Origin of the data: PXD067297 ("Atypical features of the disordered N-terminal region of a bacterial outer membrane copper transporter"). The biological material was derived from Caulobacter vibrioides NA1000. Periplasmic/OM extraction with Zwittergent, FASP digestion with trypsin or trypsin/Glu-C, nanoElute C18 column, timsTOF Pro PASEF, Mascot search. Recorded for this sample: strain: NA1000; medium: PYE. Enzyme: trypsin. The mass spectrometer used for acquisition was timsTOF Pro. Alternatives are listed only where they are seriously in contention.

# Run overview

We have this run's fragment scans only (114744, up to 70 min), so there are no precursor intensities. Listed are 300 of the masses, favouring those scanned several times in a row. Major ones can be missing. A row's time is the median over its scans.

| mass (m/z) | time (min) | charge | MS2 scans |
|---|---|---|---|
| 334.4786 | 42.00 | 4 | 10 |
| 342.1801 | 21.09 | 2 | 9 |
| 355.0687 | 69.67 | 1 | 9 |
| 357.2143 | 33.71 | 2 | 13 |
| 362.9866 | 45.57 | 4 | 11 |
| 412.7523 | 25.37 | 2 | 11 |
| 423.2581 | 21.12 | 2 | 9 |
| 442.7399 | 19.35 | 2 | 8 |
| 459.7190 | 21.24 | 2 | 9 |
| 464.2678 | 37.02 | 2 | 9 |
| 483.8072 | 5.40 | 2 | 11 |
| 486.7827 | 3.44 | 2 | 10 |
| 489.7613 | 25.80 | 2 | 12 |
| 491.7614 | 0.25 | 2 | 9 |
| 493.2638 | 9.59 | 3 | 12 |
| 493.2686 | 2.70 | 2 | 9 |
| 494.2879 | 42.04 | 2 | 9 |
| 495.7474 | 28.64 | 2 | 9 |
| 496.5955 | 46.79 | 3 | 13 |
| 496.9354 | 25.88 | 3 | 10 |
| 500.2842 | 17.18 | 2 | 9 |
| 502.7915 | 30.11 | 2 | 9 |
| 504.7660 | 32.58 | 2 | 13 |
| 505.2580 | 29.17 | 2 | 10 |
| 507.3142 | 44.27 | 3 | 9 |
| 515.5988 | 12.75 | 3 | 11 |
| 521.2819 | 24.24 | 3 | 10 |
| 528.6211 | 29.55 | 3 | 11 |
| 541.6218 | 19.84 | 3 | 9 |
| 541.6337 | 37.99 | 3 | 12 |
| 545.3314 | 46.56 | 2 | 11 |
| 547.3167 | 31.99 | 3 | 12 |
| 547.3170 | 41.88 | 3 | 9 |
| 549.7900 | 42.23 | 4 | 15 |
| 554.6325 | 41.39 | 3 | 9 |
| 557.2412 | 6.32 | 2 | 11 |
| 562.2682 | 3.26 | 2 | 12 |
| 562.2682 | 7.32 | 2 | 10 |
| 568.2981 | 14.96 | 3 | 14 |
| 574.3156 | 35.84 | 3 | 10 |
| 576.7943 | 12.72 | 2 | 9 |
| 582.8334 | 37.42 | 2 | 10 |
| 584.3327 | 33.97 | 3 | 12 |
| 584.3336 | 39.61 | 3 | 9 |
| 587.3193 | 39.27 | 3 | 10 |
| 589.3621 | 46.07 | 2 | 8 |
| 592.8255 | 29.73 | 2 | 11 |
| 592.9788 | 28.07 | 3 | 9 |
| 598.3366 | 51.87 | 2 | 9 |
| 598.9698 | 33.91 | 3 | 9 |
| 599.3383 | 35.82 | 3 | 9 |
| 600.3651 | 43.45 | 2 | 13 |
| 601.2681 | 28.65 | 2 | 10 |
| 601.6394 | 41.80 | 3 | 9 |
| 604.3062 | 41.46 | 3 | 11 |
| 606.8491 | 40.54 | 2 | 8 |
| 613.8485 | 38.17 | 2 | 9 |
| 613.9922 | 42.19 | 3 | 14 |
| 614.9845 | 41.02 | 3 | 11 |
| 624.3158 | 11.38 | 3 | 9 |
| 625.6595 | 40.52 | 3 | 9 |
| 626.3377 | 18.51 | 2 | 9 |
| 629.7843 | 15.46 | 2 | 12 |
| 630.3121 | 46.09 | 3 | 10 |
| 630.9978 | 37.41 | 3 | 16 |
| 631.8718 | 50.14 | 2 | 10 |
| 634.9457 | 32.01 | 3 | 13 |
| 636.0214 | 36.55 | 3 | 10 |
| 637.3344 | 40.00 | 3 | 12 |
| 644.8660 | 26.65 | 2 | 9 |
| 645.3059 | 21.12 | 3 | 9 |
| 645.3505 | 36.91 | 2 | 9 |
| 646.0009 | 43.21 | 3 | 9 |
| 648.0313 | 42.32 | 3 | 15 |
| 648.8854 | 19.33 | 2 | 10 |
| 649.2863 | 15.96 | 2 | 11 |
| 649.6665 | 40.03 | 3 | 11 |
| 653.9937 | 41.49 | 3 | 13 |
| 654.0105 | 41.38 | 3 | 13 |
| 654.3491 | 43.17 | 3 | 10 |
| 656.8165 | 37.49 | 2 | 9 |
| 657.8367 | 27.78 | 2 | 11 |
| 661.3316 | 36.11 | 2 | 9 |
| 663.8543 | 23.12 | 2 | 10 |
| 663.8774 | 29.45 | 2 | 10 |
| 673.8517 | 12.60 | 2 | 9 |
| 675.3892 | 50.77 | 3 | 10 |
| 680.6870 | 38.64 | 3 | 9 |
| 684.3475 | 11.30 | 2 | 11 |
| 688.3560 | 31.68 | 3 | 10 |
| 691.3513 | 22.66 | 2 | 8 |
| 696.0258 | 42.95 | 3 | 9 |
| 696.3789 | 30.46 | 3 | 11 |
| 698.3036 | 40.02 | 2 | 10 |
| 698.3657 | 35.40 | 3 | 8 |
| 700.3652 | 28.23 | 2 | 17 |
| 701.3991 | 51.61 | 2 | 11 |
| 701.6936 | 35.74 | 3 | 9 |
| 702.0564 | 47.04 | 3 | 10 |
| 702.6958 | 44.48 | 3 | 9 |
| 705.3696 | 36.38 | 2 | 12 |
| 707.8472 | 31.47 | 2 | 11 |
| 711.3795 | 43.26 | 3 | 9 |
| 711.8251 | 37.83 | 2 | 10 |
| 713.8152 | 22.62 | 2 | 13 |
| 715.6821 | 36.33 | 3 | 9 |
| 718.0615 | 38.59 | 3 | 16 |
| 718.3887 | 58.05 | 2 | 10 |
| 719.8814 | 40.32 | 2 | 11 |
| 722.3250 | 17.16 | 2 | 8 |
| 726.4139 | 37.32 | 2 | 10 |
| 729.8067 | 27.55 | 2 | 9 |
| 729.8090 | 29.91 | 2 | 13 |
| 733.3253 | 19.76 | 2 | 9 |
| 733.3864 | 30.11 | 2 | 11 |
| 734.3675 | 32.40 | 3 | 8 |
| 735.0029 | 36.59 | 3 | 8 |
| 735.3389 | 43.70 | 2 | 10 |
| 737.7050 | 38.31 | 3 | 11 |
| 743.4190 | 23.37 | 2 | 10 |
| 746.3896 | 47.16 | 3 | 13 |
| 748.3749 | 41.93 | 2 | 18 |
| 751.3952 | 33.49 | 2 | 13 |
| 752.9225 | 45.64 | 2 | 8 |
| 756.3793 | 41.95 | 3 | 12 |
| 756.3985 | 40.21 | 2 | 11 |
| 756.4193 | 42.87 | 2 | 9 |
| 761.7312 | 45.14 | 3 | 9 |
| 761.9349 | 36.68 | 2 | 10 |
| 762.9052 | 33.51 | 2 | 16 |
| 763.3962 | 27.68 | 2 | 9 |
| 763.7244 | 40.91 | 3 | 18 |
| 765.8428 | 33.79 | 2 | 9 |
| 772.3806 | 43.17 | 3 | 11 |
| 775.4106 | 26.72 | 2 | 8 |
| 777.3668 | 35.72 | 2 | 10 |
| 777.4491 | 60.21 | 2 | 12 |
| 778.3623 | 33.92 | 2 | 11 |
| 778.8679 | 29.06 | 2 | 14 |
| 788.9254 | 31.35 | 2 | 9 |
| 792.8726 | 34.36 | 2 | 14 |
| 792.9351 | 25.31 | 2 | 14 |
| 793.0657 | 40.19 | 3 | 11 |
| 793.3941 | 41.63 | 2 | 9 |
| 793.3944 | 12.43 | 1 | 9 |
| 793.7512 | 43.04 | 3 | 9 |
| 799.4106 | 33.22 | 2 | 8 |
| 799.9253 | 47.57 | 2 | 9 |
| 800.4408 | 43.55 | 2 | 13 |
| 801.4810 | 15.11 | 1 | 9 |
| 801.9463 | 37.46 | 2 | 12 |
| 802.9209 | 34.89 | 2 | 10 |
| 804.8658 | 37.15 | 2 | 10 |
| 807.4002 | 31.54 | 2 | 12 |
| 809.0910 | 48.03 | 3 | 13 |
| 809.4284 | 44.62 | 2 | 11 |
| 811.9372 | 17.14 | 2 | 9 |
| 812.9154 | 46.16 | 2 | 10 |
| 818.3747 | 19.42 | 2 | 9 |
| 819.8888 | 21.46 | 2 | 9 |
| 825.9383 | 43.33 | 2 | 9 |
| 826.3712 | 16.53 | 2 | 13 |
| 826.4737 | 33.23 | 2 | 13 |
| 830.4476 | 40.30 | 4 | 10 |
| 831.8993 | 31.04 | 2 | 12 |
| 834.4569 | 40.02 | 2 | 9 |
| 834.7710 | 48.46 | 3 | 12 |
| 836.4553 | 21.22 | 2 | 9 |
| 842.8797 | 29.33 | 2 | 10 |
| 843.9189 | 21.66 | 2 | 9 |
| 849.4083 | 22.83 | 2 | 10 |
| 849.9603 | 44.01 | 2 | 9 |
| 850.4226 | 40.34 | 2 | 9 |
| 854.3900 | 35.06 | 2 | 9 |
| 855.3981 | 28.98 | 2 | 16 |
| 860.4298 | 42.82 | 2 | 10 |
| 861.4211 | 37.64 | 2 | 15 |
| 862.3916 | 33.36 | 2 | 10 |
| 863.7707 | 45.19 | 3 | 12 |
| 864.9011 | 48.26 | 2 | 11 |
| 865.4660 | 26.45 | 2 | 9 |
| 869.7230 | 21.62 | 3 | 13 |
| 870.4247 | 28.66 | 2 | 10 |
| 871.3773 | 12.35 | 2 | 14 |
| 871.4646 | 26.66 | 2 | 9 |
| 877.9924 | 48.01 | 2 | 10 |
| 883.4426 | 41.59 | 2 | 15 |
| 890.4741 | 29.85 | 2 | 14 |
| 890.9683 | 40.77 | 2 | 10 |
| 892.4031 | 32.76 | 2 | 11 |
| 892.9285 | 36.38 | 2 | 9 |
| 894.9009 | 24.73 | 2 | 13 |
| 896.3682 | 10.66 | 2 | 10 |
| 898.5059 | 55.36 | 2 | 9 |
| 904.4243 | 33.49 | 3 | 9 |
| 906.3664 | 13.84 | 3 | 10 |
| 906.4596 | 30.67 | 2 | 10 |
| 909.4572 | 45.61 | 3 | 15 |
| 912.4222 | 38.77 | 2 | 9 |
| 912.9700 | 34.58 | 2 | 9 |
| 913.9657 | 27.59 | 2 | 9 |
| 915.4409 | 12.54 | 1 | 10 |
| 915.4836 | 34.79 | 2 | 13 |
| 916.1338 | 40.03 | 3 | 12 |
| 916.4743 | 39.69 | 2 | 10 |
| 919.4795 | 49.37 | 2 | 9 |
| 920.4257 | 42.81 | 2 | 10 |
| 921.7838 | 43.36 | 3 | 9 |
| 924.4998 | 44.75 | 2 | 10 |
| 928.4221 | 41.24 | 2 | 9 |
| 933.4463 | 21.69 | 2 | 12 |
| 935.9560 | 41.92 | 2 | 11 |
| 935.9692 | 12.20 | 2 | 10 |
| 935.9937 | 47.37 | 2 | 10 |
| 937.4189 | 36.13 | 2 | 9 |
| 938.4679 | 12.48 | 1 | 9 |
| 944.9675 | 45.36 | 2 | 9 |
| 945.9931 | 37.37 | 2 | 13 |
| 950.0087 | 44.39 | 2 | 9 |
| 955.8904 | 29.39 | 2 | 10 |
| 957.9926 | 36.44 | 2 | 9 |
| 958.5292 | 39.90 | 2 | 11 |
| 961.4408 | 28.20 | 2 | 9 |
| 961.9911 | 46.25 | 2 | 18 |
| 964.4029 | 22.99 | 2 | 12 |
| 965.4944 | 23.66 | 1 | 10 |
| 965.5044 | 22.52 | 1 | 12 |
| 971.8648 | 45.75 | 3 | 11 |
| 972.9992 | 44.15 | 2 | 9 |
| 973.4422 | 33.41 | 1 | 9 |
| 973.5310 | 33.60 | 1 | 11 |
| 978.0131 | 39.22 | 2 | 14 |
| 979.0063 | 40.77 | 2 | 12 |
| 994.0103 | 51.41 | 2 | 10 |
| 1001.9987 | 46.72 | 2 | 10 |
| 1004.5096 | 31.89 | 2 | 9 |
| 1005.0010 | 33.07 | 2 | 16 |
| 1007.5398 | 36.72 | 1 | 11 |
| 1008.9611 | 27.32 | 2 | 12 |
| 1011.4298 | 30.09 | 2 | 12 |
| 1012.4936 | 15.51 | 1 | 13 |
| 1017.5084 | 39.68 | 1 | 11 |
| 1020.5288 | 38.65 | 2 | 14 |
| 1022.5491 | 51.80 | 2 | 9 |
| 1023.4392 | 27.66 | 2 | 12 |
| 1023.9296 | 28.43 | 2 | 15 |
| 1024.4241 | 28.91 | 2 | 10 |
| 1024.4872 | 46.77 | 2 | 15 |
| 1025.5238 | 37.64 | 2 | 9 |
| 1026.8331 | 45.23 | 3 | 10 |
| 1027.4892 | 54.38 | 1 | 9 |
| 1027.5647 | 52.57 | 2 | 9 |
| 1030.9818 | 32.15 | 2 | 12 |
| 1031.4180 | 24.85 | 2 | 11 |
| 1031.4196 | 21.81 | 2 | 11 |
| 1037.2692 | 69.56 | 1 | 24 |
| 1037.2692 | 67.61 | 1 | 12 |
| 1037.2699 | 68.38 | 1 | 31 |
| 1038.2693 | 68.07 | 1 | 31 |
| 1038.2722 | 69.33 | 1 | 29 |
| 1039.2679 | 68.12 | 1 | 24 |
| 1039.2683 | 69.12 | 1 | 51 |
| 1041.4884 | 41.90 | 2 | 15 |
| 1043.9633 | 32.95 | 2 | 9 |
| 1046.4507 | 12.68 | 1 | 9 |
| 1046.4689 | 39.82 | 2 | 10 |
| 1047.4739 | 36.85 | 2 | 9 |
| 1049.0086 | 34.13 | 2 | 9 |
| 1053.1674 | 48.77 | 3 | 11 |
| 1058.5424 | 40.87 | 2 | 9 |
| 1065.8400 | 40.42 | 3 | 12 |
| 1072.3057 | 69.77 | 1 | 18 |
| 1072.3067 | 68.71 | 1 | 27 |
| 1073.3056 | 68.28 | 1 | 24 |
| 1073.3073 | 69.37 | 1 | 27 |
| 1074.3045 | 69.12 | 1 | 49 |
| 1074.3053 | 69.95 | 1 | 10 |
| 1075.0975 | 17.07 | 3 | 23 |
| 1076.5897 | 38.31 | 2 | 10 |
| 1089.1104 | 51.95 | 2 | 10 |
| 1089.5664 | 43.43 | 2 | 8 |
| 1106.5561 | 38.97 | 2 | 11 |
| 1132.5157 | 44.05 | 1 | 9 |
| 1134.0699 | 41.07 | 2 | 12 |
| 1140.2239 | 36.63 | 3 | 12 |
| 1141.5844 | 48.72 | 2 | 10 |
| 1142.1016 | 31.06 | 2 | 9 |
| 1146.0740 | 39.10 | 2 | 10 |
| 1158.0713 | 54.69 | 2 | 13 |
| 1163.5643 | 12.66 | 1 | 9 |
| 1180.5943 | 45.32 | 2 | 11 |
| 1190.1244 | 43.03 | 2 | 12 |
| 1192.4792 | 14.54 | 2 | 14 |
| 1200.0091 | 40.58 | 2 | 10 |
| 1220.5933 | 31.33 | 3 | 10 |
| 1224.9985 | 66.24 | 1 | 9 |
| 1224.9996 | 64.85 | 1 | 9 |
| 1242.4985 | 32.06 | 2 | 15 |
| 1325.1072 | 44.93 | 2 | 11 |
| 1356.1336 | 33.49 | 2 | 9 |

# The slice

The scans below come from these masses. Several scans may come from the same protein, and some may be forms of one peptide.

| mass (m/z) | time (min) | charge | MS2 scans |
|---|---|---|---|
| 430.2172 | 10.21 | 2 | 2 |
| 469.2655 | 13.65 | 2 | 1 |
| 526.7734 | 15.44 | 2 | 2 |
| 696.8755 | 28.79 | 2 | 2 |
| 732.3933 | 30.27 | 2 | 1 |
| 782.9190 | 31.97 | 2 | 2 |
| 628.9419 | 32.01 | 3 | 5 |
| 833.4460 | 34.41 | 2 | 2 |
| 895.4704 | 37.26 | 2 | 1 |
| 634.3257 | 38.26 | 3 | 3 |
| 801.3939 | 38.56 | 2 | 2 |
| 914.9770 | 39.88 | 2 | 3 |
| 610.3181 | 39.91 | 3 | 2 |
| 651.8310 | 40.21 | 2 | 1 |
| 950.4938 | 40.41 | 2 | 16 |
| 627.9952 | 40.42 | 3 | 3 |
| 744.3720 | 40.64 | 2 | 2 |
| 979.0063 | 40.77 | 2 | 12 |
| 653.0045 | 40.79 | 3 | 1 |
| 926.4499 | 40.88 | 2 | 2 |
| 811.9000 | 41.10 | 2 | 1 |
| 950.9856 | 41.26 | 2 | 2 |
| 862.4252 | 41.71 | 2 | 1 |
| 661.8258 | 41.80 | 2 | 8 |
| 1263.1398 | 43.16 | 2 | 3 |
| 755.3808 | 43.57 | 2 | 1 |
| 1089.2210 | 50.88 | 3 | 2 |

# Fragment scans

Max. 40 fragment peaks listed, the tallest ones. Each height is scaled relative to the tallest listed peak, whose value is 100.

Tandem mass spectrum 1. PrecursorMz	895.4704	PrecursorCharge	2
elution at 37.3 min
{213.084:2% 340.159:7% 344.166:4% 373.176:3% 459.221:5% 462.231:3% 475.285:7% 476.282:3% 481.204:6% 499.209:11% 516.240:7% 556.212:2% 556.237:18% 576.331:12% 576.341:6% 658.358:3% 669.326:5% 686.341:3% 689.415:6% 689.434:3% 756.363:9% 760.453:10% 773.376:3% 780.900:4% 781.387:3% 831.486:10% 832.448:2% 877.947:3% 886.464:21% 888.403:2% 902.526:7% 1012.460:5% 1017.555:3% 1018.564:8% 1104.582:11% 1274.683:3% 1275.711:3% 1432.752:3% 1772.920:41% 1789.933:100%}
Peptide: QTQTGGLSDAAALTNTLK
Confidence: 99%
Source protein: S-layer protein (rsaA, P35828)
Peak identities:
precursor-H2O++	886.464
b6-NH3+	556.237
y5+	576.331
b5-NH3+	499.209
y11+	1104.582
y7+	760.453
y8+	831.486
y9+	902.526
y4+	475.285
b3-H2O+	340.159
b5+	516.240
y6+	689.415
b7-NH3+	669.326
b11-H2O+	1012.460
b4+	459.221
y16++	780.900
b8+	773.376
y13+	1274.683
y10+	1017.555
b7+	686.341
y15+	1432.752
b9+	888.403
b2-NH3+	213.084

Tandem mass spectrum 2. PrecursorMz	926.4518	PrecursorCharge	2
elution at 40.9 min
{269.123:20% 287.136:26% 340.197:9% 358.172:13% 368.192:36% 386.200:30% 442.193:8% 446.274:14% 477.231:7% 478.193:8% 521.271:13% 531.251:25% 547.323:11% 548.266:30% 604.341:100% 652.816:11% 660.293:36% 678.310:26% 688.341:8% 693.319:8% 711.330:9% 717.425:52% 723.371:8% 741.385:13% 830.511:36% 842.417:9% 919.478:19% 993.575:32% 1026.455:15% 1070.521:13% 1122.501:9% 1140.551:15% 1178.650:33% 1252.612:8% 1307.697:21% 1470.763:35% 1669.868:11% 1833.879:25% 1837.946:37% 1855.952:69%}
Peptide: APDAATTLTLDAYATQTQ
Confidence: 90%
Source protein: S-layer protein (rsaA, P35828)
Peak identities:
y5+	548.266
y5-NH3+	531.251
b11+	1070.521
y3-H2O+	358.172
b8+	741.385
b9+	842.417
y6+	711.330
y6-H2O+	693.319
b8-H2O+	723.371
y4+	477.231

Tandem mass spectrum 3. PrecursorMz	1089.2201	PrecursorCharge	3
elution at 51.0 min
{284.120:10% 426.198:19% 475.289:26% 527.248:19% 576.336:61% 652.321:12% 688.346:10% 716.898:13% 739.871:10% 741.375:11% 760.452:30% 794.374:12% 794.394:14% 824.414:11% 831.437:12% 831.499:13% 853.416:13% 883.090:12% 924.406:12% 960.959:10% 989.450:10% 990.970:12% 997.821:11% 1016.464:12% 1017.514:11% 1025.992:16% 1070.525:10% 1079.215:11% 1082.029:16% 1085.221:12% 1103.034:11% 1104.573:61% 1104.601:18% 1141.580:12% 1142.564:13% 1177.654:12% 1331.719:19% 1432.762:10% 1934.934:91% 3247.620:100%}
Against scan 1, the neutral mass is about 1475.71 Da heavier. Shared peaks include scan 1's y4+, y5+, y7+, y8+, y11+ and y15+. Shifted by that mass: scan 1's b4+ to 1934.934 (b19+ here).
Peptide: APDAATTLTLDAYATQTQTGGLSDAAALTNTLK
Confidence: 90%
Source protein: S-layer protein (rsaA, P35828)
Peak identities:
b19+	1934.934
y5+	576.336
y7+	760.452
y4+	475.289
b6+	527.248
b5+	426.198
y14+	1331.719
y11+	1104.601
y15++	716.898
y8+	831.499
y17++	831.437
b12+	1141.580
b8+	741.375
b9-H2O+	824.414
b11+	1070.525
y15+	1432.762
b3+	284.120

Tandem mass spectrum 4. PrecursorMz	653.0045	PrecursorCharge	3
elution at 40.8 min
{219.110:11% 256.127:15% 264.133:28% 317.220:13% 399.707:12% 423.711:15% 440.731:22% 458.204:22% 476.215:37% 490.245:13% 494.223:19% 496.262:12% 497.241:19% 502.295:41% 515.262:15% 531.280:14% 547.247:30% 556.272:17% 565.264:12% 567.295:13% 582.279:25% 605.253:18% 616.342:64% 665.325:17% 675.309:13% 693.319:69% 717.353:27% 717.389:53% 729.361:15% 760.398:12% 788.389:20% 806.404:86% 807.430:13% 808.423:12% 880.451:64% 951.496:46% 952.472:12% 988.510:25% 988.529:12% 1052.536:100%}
Peptide: (cam)-AYTTAQLVTAYTNANLGK
Confidence: 65%
Source protein: S-layer protein (rsaA, P35828), if the peptide is right
Peak identities:
y10+	1052.536
b7+	806.404
b6+	693.319
y6+	616.342
y8+	880.451
y7+	717.389
y9+	951.496
y5+	502.295
b4-H2O+	476.215
b5-H2O+	547.247
a2+	264.133
b9-H2O+	988.510
y8++	440.731
b7-H2O+	788.389
b4+	494.223
a6+	665.325
y3+	317.220
b6-H2O+	675.309
y11-H2O++	567.295
b5+	565.264

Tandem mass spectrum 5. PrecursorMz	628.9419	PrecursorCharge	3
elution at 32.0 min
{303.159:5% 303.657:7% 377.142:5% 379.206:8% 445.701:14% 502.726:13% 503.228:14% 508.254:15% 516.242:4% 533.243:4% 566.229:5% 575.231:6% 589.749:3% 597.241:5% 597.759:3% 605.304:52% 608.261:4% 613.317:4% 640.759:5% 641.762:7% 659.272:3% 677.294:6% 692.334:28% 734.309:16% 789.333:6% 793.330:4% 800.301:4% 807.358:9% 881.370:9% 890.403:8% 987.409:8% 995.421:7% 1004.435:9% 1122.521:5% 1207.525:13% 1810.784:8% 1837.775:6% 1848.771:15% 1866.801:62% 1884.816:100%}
Peptide: none found

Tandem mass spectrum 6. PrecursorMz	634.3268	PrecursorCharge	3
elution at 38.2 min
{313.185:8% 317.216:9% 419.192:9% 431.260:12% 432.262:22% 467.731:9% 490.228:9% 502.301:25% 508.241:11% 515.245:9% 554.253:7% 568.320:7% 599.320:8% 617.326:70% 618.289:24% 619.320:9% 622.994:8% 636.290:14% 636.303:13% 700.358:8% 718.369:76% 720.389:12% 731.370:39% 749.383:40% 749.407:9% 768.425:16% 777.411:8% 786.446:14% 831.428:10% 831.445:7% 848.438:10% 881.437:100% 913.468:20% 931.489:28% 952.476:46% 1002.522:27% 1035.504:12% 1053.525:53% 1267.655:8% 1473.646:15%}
Peptide: AYTTAQLVTAYTN(deam)ANLGK
Confidence: 99%
Source protein: S-layer protein (rsaA, P35828)
Peak identities:
y8+	881.437
y7+	718.369
y6+	617.326
y10+	1053.525
y9+	952.476
b7+	749.383
b7-H2O+	731.370
b9-H2O+	931.489
b10-H2O+	1002.522
y5+	502.301
b6-H2O+	618.289
b6+	636.303
y10-H2O+	1035.504
y4+	431.260
b5+	508.241
b8-NH3+	831.428
b8+	848.438
y3+	317.216
y9-H2O++	467.731
b5-H2O+	490.228
b4-H2O+	419.192
internal AQL	313.185
y7-H2O+	700.358

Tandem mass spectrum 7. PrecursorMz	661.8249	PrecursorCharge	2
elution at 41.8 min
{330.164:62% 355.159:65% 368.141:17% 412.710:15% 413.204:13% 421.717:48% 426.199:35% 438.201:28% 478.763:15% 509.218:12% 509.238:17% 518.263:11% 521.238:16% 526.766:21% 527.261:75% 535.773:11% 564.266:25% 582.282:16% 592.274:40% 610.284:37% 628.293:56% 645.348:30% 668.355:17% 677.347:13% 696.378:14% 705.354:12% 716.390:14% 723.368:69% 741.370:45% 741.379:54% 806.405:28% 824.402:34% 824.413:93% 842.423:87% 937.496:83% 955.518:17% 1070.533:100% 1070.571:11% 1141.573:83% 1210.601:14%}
Against scan 2, the neutral mass is about 529.25 Da lighter. Shared peaks include that scan's b8+, b9+ and b11+.
Peptide: APDAATTLTLDAY
Confidence: 99%
Source protein: S-layer protein (rsaA, P35828)
Peak identities:
b11+	1070.533
b9-H2O+	824.413
b9+	842.423
b10-H2O+	937.496
b12+	1141.573
b8-H2O+	723.368
b4+	355.159
internal TLD	330.164
b7+	628.293
b8+	741.379
b7-H2O+	610.284
b5+	426.199
y5-H2O+	564.266
b10+	955.518
y3+	368.141
b6-H2O+	509.238
y5+	582.282
y6-H2O+	677.347

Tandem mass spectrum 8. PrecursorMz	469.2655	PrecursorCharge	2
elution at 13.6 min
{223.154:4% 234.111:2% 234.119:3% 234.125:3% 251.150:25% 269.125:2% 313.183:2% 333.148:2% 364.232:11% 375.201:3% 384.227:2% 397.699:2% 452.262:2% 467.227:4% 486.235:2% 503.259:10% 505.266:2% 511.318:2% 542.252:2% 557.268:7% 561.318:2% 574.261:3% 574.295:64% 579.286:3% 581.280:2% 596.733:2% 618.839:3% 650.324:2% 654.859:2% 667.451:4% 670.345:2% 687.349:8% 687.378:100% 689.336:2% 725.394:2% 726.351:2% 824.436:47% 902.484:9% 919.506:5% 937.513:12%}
Peptide: LHLAQAER
Confidence: 99%
Source protein: Citrate lyase beta chain/citryl-CoA lyase subunit (CCNA_03774, A0A0H3CCF9)
Peak identities:
y6+	687.378
y5+	574.295
y7+	824.436
b2+	251.150
b3+	364.232
y4+	503.259
y5-NH3+	557.268
a2+	223.154
y3+	375.201
y6-NH3+	670.345
internal LAQA	384.227
y4-NH3+	486.235

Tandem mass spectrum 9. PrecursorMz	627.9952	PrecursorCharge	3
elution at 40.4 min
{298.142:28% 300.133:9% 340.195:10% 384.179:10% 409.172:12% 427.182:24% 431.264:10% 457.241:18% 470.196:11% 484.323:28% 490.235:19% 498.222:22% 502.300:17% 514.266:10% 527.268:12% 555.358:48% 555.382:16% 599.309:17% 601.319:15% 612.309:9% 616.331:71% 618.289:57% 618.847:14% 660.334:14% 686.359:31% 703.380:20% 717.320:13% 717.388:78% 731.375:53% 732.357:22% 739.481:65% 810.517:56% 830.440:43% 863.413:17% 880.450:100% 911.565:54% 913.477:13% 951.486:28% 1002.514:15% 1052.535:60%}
Peptide: AYT(-h2o)TAQLVTAYTNANLGK
Confidence: 75%
Runners-up: AYTT(-h2o)AQLVTAYTNANLGK - 10%
Source protein: S-layer protein (rsaA, P35828)
Peak identities for the first candidate:
y8+	880.450
y7+	717.388
y6+	616.331
y10+	1052.535
b6+	618.289
b7+	731.375
b8+	830.440
y9+	951.486
a7+	703.380
b5+	490.235
y8-NH3+	863.413
y5+	502.300
y6-NH3+	599.309
b10+	1002.514
b9-H2O+	913.477
y4+	431.264
b3-H2O+	300.133

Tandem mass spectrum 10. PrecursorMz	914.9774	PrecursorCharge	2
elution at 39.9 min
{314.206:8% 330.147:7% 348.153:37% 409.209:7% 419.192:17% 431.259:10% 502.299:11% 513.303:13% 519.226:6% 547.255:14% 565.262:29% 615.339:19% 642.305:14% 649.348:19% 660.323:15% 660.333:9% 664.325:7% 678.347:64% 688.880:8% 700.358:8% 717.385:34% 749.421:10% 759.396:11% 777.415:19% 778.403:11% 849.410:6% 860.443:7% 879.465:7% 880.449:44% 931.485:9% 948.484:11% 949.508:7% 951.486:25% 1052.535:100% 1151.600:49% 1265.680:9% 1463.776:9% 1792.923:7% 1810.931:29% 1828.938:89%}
Compared with scan 6, the neutral mass is about 72.02 Da lighter. Shared peaks include scan 6's y4+ and y5+. Moved by the same mass: that scan's y9+ to 880.449 (y8+ here).
Peptide: YTTAQLVTAYTNANLGK
Confidence: 99%
Source protein: S-layer protein (rsaA, P35828)
Peak identities:
y10+	1052.535
precursor+	1828.938
b6+	678.347
y11+	1151.600
y8+	880.449
b3-H2O+	348.153
y7+	717.385
b5+	565.262
y9+	951.486
b7+	777.415
b4-H2O+	419.192
b5-H2O+	547.255
y5+	502.299
b7-H2O+	759.396
y4+	431.259
a7+	749.421
b9-H2O+	931.485
b6-H2O+	660.333
y14+	1463.776
internal LVT	314.206
y7-NH3+	700.358
b8-H2O+	860.443
b9+	949.508

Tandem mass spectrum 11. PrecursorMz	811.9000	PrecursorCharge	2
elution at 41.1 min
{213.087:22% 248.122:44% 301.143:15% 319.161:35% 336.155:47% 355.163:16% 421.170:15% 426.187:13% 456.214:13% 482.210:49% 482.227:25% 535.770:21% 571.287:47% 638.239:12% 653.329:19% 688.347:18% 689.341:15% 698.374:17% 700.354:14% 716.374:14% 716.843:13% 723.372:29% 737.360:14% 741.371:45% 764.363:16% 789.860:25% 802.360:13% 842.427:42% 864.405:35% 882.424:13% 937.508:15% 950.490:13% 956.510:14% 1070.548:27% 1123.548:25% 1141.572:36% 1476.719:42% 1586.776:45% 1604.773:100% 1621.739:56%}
Against scan 2, the neutral mass is about 229.10 Da lighter. Shared peaks include scan 2's b8+ and b9+. Moved by the same mass: that scan's y4+ to 248.122 (y2+ here), y5+ to 319.161 (y3+ here), y6+ to 482.227 (y4+ here).
Peptide: APDAATTLTLDAYATQ
Confidence: 99%
Source protein: S-layer protein (rsaA, P35828)
Peak identities:
internal YAT	336.155
b8+	741.371
y2+	248.122
b9+	842.427
b15+	1476.719
b12+	1141.572
y8-H2O+	864.405
y3+	319.161
b8-H2O+	723.372
b11+	1070.548
y4+	482.227
b12-H2O+	1123.548
b4+	355.163
b10-H2O+	937.508
internal DAYA	421.170
y8+	882.424

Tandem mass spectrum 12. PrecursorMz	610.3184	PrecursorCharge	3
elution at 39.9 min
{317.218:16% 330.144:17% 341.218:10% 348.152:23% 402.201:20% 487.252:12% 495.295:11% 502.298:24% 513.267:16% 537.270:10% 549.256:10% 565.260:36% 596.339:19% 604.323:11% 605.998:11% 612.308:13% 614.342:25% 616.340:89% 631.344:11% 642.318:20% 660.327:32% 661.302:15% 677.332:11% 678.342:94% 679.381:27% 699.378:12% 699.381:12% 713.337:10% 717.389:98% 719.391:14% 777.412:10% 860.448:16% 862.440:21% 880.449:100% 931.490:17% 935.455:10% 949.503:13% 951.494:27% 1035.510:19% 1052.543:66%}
Same neutral mass as scan 10, at another charge and at about the same time. The peaks in common include scan 10's b6+, b7+, b9+, y5+, y7+, y8+, y9+ and y10+.
Peptide: YTTAQLVTAYTNANLGK
Confidence: 99%
Source protein: S-layer protein (rsaA, P35828)
Peak identities:
y8+	880.449
y7+	717.389
b6+	678.342
y6+	616.340
y10+	1052.543
b5+	565.260
b6-H2O+	660.327
y9+	951.494
y5+	502.298
b3-H2O+	348.152
y8-H2O+	862.440
internal TTAQ	402.201
y10-NH3+	1035.510
b9-H2O+	931.490
b8-H2O+	860.448
y3+	317.218
b9+	949.503
y7-H2O+	699.378
precursor-H2O+++	604.323
a5+	537.270
internal QLV	341.218
b7+	777.412

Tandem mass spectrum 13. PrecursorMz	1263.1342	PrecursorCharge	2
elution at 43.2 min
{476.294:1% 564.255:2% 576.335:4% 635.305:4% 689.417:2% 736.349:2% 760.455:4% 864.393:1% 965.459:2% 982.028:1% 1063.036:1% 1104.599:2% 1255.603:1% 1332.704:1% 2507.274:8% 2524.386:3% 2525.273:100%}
Compared with scan 1, the neutral mass is about 735.33 Da heavier. Recurring here: that scan's y5+, y6+, y7+ and y11+.
Peptide: TLDAYATQTQTGGLSDAAALTNTLK
Confidence: 90%
Source protein: S-layer protein (rsaA, P35828)
Peak identities:
precursor+	2525.273
y7+	760.455
b6+	635.305
y5+	576.335
b9+	965.459
b7+	736.349
y6+	689.417
y11+	1104.599
b5+	564.255
y21++	1063.036
b8+	864.393

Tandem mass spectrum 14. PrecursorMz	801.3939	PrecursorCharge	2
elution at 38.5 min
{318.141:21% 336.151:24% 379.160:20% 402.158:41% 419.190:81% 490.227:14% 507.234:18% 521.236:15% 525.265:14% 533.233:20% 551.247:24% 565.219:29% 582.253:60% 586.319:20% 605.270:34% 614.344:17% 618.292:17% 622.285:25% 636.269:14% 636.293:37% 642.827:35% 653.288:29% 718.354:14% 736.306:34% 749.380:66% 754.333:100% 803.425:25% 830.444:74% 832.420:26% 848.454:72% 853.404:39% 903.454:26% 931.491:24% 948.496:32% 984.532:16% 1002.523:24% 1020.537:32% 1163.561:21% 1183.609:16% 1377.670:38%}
Relative to scan 6, the neutral mass is about 299.19 Da lighter. The peaks in common include that scan's b6+, b7+ and b8+. Moved by the same mass: scan 6's y6+ to 318.141 (y3+ here), y7+ to 419.190 (y4+ here), y8+ to 582.253 (y5+ here), y9+ to 653.288 (y6+ here), y10+ to 754.333 (y7+ here).
Peptide: AYTTAQLVTAYTNAN
Confidence: 99%
Source protein: S-layer protein (rsaA, P35828)
Peak identities:
y7+	754.333
y4+	419.190
b8-H2O+	830.444
b8+	848.454
b7+	749.380
y5+	582.253
y4-NH3+	402.158
y8+	853.404
b6+	636.293
y9-H2O+	948.496
b10+	1020.537
y5-NH3+	565.219
y6+	653.288
b9-H2O+	931.491
b10-H2O+	1002.523
b3+	336.151
y3+	318.141
internal YTN	379.160
b6-H2O+	618.292
b11+	1183.609
y6-NH3+	636.269
b5-H2O+	490.227

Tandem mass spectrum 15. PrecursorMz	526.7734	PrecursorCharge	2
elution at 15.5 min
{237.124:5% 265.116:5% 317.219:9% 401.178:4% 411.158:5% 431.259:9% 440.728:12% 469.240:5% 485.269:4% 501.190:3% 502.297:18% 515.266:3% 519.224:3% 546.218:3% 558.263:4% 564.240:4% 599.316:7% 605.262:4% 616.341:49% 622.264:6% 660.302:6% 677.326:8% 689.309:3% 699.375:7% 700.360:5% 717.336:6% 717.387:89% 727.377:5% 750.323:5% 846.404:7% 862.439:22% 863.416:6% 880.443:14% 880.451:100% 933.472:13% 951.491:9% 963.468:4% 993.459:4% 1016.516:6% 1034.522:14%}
Against scan 12, the neutral mass is about 776.40 Da lighter. Recurring here: scan 12's y3+, y5+, y6+, y7+, y8+ and y9+.
Peptide: TAYTNANLGK
Confidence: 99%
Source protein: S-layer protein (rsaA, P35828)
Peak identities:
y8+	880.451
y7+	717.387
y6+	616.341
y8-H2O+	862.439
y5+	502.297
y9-H2O+	933.472
y8++	440.728
y4+	431.259
y9+	951.491
y3+	317.219
y6-NH3+	599.316
y7-H2O+	699.375
y8-NH3+	863.416
internal YT-CO	237.124
internal YT	265.116
y7-NH3+	700.360
internal TNAN	401.178
y5-NH3+	485.269
b6-NH3+	605.262

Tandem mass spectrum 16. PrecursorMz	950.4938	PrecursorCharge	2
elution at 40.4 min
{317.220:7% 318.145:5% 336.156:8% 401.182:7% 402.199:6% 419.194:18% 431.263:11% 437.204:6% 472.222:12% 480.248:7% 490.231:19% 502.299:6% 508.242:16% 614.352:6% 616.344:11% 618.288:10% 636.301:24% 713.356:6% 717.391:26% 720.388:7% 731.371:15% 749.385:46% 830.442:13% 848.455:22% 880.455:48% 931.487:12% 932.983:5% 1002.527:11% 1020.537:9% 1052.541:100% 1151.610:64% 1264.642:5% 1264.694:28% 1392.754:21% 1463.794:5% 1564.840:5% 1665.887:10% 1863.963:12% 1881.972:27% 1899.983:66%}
Compared with scan 6, this peptide measures about 0.99 Da lighter. The peaks in common include that scan's b5+, b6+, b7+, b8+, y3+, y4+ and y5+. Moved by the same mass: that scan's y6+ to 616.344, y7+ to 717.391, y8+ to 880.455, y10+ to 1052.541.
Peptide: AYTTAQLVTAYTNANLGK
Confidence: 99%
Source protein: S-layer protein (rsaA, P35828)
Peak identities:
y10+	1052.541
precursor+	1899.983
y11+	1151.610
y8+	880.455
b7+	749.385
y12+	1264.694
y7+	717.391
b6+	636.301
b8+	848.455
y13+	1392.754
b5-H2O+	490.231
b4-H2O+	419.194
b5+	508.242
b7-H2O+	731.371
b8-H2O+	830.442
b9-H2O+	931.487
y4+	431.263
y6+	616.344
b10-H2O+	1002.527
y16+	1665.887
b6-H2O+	618.288
b10+	1020.537
b3+	336.156
y3+	317.220
a5+	480.248
internal TNAN	401.182
y5+	502.299
b4+	437.204
internal TTAQ	402.199
y14+	1463.794
y15+	1564.840
b3-H2O+	318.145

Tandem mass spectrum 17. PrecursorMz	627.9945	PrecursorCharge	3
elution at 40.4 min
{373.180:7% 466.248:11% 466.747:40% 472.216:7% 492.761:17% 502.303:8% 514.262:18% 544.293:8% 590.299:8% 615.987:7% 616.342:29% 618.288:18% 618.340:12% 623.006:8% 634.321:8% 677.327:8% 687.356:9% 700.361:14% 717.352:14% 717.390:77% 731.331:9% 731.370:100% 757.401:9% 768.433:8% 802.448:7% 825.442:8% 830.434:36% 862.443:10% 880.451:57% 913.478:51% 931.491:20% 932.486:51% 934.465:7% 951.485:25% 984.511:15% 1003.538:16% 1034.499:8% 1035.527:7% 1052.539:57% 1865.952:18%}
Peptide: AYT(-h2o)TAQLVTAYTNANLGK
Confidence: 20%
Runners-up: AYTT(-h2o)AQLVTAYTNANLGK - 20%
Source protein: S-layer protein (rsaA, P35828), if the peptide is right
Peak identities for the first candidate:
b7+	731.370
y7+	717.390
y8+	880.451
y10+	1052.539
b9-H2O+	913.478
b8+	830.434
y6+	616.342
y9+	951.485
b9+	931.491
b6+	618.288
b10-H2O+	984.511
y7-NH3+	700.361
y8-H2O+	862.443
y5+	502.303
y10-NH3+	1035.527
y9-NH3+	934.465
b5-H2O+	472.216
a8+	802.448

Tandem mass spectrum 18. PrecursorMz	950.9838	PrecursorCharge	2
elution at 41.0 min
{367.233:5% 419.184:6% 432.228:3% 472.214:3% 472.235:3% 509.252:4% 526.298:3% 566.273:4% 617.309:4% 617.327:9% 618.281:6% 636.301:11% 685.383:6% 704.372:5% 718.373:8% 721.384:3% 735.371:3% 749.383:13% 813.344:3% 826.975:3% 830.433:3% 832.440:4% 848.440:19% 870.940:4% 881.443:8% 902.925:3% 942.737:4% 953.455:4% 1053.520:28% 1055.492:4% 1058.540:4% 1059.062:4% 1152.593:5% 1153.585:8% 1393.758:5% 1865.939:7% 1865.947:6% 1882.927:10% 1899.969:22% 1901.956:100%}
Same neutral mass as scan 6, in a different charge state, but 3 min later. A modification may sit on another residue here, which would move the fragments between the two sites. Shared peaks include that scan's b6+, b7+, b8+, y6+, y7+, y8+ and y10+.
Peptide: AYTTAQLVTAYTNAN(deam)LGK
Confidence: 60%
Runners-up: AYTTAQLVTAYTN(deam)ANLGK - 25%
Source protein: S-layer protein (rsaA, P35828)
Peak identities for the first candidate:
y10+	1053.520
b8+	848.440
b7+	749.383
b6+	636.301
y6+	617.327
y8+	881.443
y7+	718.373
b6-H2O+	618.281
y11+	1152.593
b8-H2O+	830.433

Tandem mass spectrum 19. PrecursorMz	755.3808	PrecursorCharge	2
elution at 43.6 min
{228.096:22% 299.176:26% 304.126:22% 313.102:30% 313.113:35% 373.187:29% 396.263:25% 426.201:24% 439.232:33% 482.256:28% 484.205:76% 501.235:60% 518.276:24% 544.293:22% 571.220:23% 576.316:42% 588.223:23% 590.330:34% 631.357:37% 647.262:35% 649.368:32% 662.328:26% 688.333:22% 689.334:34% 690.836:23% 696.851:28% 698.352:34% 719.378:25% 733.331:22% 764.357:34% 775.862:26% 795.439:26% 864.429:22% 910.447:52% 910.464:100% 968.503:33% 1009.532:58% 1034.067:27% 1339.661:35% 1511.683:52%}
Peptide: VANSEVDTWTFLK
Confidence: 90%
Source protein: Acyltransferase 3 (CCNA_01589, A0A0H3C706)
Peak identities:
y7+	910.464
b5-NH3+	484.205
b5+	501.235
y8+	1009.532
y11+	1339.661
y12-H2O++	696.851
y6+	795.439

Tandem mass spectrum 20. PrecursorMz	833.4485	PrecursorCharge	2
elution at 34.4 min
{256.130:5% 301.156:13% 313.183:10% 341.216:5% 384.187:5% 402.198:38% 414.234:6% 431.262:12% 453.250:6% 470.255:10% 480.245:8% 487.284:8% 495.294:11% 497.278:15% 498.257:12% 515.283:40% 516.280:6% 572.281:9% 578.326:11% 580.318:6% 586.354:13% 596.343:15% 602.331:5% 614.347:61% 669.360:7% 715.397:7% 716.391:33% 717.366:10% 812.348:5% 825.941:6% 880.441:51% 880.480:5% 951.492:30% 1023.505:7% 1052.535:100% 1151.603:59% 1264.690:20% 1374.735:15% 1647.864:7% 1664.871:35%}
Against scan 12, the neutral mass is about 163.05 Da lighter. Shared peaks include scan 12's y8+, y9+ and y10+. Moved by the same mass: that scan's b5+ to 402.198 (b4+ here), b6+ to 515.283 (b5+ here), b7+ to 614.347 (b6+ here).
Peptide: TTAQLVTAYTNANLGK
Confidence: 90%
Source protein: S-layer protein (rsaA, P35828)
Peak identities:
y10+	1052.535
b6+	614.347
y11+	1151.603
y8+	880.441
b5+	515.283
b4+	402.198
y9+	951.492
y12+	1264.690
y13-H2O+	1374.735
b5-H2O+	497.278
b6-H2O+	596.343
a6+	586.354
y4+	431.262
b5-NH3+	498.257
a5+	487.284
b7+	715.397
y4-NH3+	414.234
b3-H2O+	256.130
b4-H2O+	384.187
internal QLV	341.216

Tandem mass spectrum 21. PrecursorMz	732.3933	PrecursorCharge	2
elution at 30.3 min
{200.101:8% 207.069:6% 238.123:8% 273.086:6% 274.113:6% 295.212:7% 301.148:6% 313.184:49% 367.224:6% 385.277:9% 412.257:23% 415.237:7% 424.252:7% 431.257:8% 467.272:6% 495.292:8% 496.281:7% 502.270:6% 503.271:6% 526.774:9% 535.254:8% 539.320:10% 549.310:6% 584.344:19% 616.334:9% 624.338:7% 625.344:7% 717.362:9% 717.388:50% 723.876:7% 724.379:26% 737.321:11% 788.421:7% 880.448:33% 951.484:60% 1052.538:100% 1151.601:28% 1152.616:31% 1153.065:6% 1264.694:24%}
Relative to scan 20, the neutral mass is about 202.11 Da lighter. The peaks in common include scan 20's y4+, y8+, y9+, y10+, y11+ and y12+.
Peptide: AQLVTAYTNANLGK
Confidence: 99%
Source protein: S-layer protein (rsaA, P35828)
Peak identities:
y10+	1052.538
y9+	951.484
y7+	717.388
b3+	313.184
y8+	880.448
y11+	1151.601
y12+	1264.694
b4+	412.257
b6+	584.344
y6+	616.334
y10++	526.774
b5-H2O+	495.292
b2+	200.101
y4+	431.257
b5-NH3+	496.281
precursor-NH3++	723.876
y12-NH3++	624.338

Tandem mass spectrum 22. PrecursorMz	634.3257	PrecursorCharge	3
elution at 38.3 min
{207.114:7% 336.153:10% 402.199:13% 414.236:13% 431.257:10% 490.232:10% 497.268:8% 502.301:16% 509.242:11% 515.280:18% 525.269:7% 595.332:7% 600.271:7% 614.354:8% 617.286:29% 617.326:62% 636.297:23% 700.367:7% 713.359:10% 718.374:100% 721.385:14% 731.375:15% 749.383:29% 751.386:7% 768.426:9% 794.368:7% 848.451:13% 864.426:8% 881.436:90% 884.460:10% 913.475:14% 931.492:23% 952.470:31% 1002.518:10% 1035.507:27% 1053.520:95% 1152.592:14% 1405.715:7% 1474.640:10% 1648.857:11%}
Same precursor as scan 6 and at about the same time. Shared peaks include scan 6's b8+, y4+, y5+, y6+, y7+, y8+, y9+ and y10+.
Peptide: AYTTAQLVTAYTN(deam)ANLGK
Confidence: 99%
Source protein: S-layer protein (rsaA, P35828)
Peak identities:
y7+	718.374
y10+	1053.520
y8+	881.436
y6+	617.326
y9+	952.470
b7+	749.383
y10-H2O+	1035.507
b6+	636.297
b9-H2O+	931.492
y5+	502.301
b7-H2O+	731.375
a7+	721.385
y11+	1152.592
b8+	848.451
internal TTAQ	402.199
y4-NH3+	414.236
y16-H2O+	1648.857
b3+	336.153
y4+	431.257
b10-H2O+	1002.518
b5-H2O+	490.232
a2+	207.114
y7-H2O+	700.367

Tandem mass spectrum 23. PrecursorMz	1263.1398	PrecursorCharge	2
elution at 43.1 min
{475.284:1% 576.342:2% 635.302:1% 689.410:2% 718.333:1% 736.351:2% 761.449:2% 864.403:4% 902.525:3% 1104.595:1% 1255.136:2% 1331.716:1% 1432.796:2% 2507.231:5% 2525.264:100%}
Same precursor as scan 13 and at about the same time. Recurring here: scan 13's b6+, b7+, b8+, y5+, y6+ and y11+.
Peptide: TLDAYATQTQTGGLSDAAALTNTLK
Confidence: 90%
Source protein: S-layer protein (rsaA, P35828)
Peak identities:
precursor+	2525.264
b8+	864.403
y9+	902.525
y6+	689.410
y5+	576.342
b7+	736.351
y14+	1331.716
y11+	1104.595
y4+	475.284
b7-H2O+	718.333
b6+	635.302

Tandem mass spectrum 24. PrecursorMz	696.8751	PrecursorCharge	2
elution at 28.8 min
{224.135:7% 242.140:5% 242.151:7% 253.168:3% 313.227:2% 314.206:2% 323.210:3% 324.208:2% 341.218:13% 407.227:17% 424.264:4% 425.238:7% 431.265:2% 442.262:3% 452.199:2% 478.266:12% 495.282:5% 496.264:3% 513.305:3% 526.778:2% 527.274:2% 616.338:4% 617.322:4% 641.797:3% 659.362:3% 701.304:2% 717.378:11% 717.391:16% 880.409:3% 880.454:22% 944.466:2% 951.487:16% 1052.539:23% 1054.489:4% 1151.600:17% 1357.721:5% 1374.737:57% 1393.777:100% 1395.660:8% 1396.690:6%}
Relative to scan 21, the neutral mass is about 71.04 Da lighter. The peaks in common include scan 21's y4+, y6+, y7+, y8+, y9+, y10+, y10++ and y11+. Moved by the same mass: scan 21's b3+ to 242.151 (b2+ here), b4+ to 341.218 (b3+ here), b6+ to 513.305 (b5+ here).
Peptide: QLVTAYTNANLGK
Confidence: 99%
Source protein: S-layer protein (rsaA, P35828)
Peak identities:
y10+	1052.539
y8+	880.454
y11+	1151.600
y9+	951.487
y7+	717.391
b3+	341.218
b4-NH3+	425.238
b2-H2O+	224.135
b2+	242.151
b4-H2O+	424.264
y6+	616.338
b4+	442.262
b3-H2O+	323.210
b5+	513.305
internal LVT	314.206
a3+	313.227
b9-H2O+	944.466
y4+	431.265
y10++	526.778

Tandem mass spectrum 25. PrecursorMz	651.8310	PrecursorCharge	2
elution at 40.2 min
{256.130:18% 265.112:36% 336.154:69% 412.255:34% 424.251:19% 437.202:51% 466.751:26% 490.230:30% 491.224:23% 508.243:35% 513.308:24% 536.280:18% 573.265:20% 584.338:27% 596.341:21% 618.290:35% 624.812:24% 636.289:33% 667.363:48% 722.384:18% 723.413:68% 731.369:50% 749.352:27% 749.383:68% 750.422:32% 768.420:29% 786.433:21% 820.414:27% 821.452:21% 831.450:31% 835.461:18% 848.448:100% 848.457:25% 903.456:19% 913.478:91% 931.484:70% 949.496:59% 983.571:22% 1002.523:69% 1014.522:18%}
Compared with scan 14, this peptide measures about 299.13 Da lighter. The peaks in common include scan 14's b3+, b6+, b7+ and b8+.
Peptide: AYTTAQLVTAYT
Confidence: 99%
Source protein: S-layer protein (rsaA, P35828)
Peak identities:
b8+	848.448
b9-H2O+	931.484
b3+	336.154
b10-H2O+	1002.523
b7+	749.383
b9+	949.496
b4+	437.202
b7-H2O+	731.369
y6+	667.363
b6-H2O+	618.290
b5+	508.243
internal AQLV	412.255
b6+	636.289
b5-H2O+	490.230

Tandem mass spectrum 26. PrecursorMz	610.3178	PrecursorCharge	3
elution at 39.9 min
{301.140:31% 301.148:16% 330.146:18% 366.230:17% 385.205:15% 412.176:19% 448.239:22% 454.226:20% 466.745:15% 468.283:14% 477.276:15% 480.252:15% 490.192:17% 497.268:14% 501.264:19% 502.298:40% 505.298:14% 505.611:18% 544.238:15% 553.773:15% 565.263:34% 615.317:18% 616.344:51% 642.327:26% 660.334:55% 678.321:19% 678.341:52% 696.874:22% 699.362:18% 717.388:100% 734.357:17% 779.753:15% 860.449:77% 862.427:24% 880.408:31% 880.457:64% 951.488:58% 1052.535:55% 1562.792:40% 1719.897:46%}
The same precursor as scan 12 and at about the same time. The peaks in common include that scan's b5+, b6+, y5+, y6+, y7+, y8+, y9+ and y10+.
Peptide: YTTAQLVTAYTNANLGK
Confidence: 99%
Source protein: S-layer protein (rsaA, P35828)
Peak identities:
y7+	717.388
b8-H2O+	860.449
y8+	880.457
y9+	951.488
b6-H2O+	660.334
y10+	1052.535
b6+	678.341
y6+	616.344
y5+	502.298
b5+	565.263
y8-H2O+	862.427
y13++	696.874
internal TAQ	301.148

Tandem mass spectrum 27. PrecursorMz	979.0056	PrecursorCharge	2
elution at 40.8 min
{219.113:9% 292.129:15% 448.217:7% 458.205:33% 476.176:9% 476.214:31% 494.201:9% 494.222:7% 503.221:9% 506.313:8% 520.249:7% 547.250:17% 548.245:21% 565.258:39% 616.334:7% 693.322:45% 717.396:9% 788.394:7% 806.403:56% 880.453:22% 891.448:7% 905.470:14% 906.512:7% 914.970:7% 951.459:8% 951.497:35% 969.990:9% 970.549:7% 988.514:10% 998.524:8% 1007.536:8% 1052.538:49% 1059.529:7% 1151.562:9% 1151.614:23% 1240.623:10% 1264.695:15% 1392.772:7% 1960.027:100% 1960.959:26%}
Compared with scan 16, this peptide measures about 57.02 Da heavier. Recurring here: scan 16's y6+, y7+, y8+, y10+, y11+, y12+ and y13+. Moved by the same mass: scan 16's b4+ to 494.222, b5+ to 565.258, b6+ to 693.322, b7+ to 806.403, b8+ to 905.470.
Peptide: (cam)-AYTTAQLVTAYTNANLGK
Confidence: 90%
Source protein: S-layer protein (rsaA, P35828)
Peak identities:
b7+	806.403
y10+	1052.538
b6+	693.322
b5+	565.258
y9+	951.497
b4-H2O+	476.214
y11+	1151.614
y8+	880.453
b5-H2O+	547.250
y12+	1264.695
b2+	292.129
b8+	905.470
b9-H2O+	988.514
b11+	1240.623
y7+	717.396
precursor-H2O++	969.990
b7-H2O+	788.394
y6+	616.334
b4+	494.222
b10-H2O+	1059.529
y13+	1392.772
y17++	914.970

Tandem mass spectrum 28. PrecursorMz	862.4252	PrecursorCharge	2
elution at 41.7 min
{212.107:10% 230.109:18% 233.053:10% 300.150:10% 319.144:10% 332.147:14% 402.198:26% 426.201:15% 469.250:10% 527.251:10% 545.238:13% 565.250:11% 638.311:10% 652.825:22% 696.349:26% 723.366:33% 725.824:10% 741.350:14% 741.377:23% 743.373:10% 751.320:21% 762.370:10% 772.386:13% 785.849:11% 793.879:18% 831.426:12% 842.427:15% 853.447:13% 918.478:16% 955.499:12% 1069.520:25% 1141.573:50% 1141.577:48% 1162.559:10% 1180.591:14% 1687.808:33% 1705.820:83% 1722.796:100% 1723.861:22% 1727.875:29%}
Compared with scan 11, this peptide measures about 101.05 Da heavier. Shared peaks include that scan's b8+, b9+ and b12+.
Peptide: APDAATTLTLDAYATQT
Confidence: 90%
Source protein: S-layer protein (rsaA, P35828)
Peak identities:
b12+	1141.573
b8-H2O+	723.366
y4-H2O+	402.198
b8+	741.377
y7-H2O+	751.320
y2-H2O+	230.109
b5+	426.201
b9+	842.427
y3-NH3+	332.147
y11-NH3+	1180.591
b10+	955.499
b6+	527.251

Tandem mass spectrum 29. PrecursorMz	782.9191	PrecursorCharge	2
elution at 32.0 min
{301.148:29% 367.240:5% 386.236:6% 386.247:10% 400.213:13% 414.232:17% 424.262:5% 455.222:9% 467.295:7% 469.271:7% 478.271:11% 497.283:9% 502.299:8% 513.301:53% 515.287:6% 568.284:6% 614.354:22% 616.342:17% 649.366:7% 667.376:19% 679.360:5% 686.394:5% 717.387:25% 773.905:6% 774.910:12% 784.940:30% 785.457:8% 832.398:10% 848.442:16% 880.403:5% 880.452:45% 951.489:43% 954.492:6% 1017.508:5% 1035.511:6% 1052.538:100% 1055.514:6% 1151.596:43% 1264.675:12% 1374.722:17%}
Relative to scan 21, the neutral mass is about 101.05 Da heavier. Shared peaks include scan 21's y6+, y7+, y8+, y9+, y10+, y11+ and y12+. Shifted by that mass: that scan's b2+ to 301.148 (b3+ here), b3+ to 414.232 (b4+ here), b4+ to 513.301 (b5+ here).
Peptide: TAQLVTAYTNANLGK
Confidence: 99%
Source protein: S-layer protein (rsaA, P35828)
Peak identities:
y10+	1052.538
b5+	513.301
y8+	880.452
y9+	951.489
y11+	1151.596
b3+	301.148
y7+	717.387
b6+	614.354
b7-H2O+	667.376
b4+	414.232
y6+	616.342
y13-H2O+	1374.722
b8+	848.442
y12+	1264.675
y5+	502.299
a4+	386.236
precursor-H2O++	773.905
y10-NH3+	1035.511

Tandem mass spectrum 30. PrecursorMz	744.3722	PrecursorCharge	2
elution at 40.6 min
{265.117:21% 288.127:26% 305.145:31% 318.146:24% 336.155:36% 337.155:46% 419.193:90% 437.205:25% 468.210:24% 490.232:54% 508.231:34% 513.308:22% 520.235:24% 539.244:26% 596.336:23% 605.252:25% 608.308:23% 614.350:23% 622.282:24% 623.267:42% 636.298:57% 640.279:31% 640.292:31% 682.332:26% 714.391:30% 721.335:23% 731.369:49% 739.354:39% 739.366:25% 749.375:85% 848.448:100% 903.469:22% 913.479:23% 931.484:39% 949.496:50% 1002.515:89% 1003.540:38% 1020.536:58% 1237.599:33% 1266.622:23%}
Against scan 14, the neutral mass is about 114.04 Da lighter. The peaks in common include that scan's b3+, b6+, b7+, b8+ and b10+. Shifted by that mass: scan 14's y4+ to 305.145 (y3+ here), y5+ to 468.210 (y4+ here), y6+ to 539.244 (y5+ here), y7+ to 640.292 (y6+ here), y8+ to 739.366 (y7+ here).
Peptide: AYTTAQLVTAYTNA
Confidence: 99%
Source protein: S-layer protein (rsaA, P35828)
Peak identities:
b8+	848.448
b4-H2O+	419.193
b10-H2O+	1002.515
b7+	749.375
b10+	1020.536
b6+	636.298
b5-H2O+	490.232
b9+	949.496
b7-H2O+	731.369
y6-NH3+	623.267
b9-H2O+	931.484
b3+	336.155
y3+	305.145
y6+	640.292
y5+	539.244
b4+	437.205
y7+	739.366
y6-H2O+	622.282
b3-H2O+	318.146
y4+	468.210
b12-H2O+	1266.622
internal YT	265.117

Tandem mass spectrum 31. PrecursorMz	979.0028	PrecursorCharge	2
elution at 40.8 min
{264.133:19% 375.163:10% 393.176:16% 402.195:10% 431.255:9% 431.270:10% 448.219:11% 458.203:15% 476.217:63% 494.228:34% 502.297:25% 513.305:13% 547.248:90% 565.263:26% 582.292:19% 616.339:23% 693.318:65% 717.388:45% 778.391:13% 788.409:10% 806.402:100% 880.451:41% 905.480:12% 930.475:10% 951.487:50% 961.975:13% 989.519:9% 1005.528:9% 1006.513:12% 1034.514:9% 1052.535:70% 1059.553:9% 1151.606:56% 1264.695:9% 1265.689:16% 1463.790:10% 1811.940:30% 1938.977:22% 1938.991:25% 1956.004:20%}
The same precursor as scan 27 and at about the same time. Recurring here: scan 27's b8+, y6+, y7+, y8+, y9+, y10+, y11+ and y12+.
Peptide: (cam)-AYTTAQLVTAYTNANLGK
Confidence: 75%
Source protein: S-layer protein (rsaA, P35828), if the peptide is right
Peak identities:
b7+	806.402
b5-H2O+	547.248
y10+	1052.535
b6+	693.318
b4-H2O+	476.217
y11+	1151.606
y9+	951.487
y7+	717.388
y8+	880.451
b4+	494.228
b5+	565.263
y5+	502.297
y6+	616.339
a2+	264.133
b3+	393.176
b8+	905.480
b9+	1006.513
b3-H2O+	375.163
y14+	1463.790
internal TTAQ	402.195
y12+	1264.695
b10-H2O+	1059.553
y4+	431.255
y10-H2O+	1034.514

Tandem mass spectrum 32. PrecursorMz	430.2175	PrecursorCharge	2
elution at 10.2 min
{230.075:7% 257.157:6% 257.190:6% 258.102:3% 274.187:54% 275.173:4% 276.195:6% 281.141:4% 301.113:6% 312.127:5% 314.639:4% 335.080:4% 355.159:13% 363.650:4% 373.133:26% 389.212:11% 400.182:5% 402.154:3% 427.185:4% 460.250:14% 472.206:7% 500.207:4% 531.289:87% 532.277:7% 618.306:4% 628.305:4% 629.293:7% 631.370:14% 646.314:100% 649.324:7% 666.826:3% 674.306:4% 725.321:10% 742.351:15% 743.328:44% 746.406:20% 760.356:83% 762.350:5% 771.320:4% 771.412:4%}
Peptide: VNDAADVR
Confidence: 99%
Source protein: Citrate lyase beta chain/citryl-CoA lyase subunit (CCNA_03774, A0A0H3CCF9)
Peak identities:
y6+	646.314
y5+	531.289
y7+	760.356
y2+	274.187
y7-NH3+	743.328
internal DAAD	373.133
y7-H2O+	742.351
y4+	460.250
y3+	389.212
internal ND	230.075
y6-NH3+	629.293
internal NDA	301.113
y2-NH3+	257.157
b4+	400.182
y6-H2O+	628.305

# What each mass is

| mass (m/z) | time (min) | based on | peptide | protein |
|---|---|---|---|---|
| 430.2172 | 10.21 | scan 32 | VNDAADVR | Citrate lyase beta chain/citryl-CoA lyase subunit (A0A0H3CCF9) |
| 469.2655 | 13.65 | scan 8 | LHLAQAER | Citrate lyase beta chain/citryl-CoA lyase subunit (A0A0H3CCF9) |
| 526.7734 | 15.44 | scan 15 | TAYTNANLGK | rsaA |
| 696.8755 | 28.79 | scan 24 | QLVTAYTNANLGK | rsaA |
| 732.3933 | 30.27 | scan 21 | AQLVTAYTNANLGK | rsaA |
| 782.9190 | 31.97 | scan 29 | TAQLVTAYTNANLGK | rsaA |
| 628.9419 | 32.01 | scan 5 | not assigned | - |
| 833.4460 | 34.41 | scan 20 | TTAQLVTAYTNANLGK | rsaA |
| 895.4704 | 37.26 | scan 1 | QTQTGGLSDAAALTNTLK | rsaA |
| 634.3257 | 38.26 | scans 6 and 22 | AYTTAQLVTAYTN(deam)ANLGK | rsaA |
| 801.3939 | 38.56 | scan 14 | AYTTAQLVTAYTNAN | rsaA |
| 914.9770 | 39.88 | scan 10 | YTTAQLVTAYTNANLGK | rsaA |
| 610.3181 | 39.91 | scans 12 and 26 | YTTAQLVTAYTNANLGK | rsaA |
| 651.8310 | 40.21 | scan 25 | AYTTAQLVTAYT | rsaA |
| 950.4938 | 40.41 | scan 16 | AYTTAQLVTAYTNANLGK | rsaA |
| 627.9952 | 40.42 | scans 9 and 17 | AYT(-h2o)TAQLVTAYTNANLGK (site uncertain) | rsaA |
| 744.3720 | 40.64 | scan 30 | AYTTAQLVTAYTNA | rsaA |
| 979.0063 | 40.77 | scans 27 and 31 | (cam)-AYTTAQLVTAYTNANLGK | rsaA |
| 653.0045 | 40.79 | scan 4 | (cam)-AYTTAQLVTAYTNANLGK (uncertain) | rsaA, if the peptide is right |
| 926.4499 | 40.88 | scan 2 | APDAATTLTLDAYATQTQ | rsaA |
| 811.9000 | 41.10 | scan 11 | APDAATTLTLDAYATQ | rsaA |
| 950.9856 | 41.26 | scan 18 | AYTTAQLVTAYTNAN(deam)LGK (site uncertain) | rsaA |
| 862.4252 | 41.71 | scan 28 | APDAATTLTLDAYATQT | rsaA |
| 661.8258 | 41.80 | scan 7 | APDAATTLTLDAY | rsaA |
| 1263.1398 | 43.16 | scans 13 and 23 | TLDAYATQTQTGGLSDAAALTNTLK | rsaA |
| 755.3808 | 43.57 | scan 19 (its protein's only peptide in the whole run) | VANSEVDTWTFLK | Acyltransferase 3 (A0A0H3C706) (rests on one peptide) |
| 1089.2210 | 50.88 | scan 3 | APDAATTLTLDAYATQTQTGGLSDAAALTNTLK | rsaA |

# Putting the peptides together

- Scans 1, 2, 3, 6, 7, 9, 10, 11, 12, 13, 14, 15, 16, 18, 20, 21, 22, 23, 24, 25, 26, 27, 28, 29 and 30: 17 peptides of S-layer protein (rsaA, P35828). These scans cover residues 2-52 of its 1026 residues. Scans 4, 17 and 31 may belong here too.
- Scans 8 and 32: 2 peptides of Citrate lyase beta chain/citryl-CoA lyase subunit (CCNA_03774, A0A0H3CCF9). These scans cover residues 101-108 and 273-280 of its 295 residues.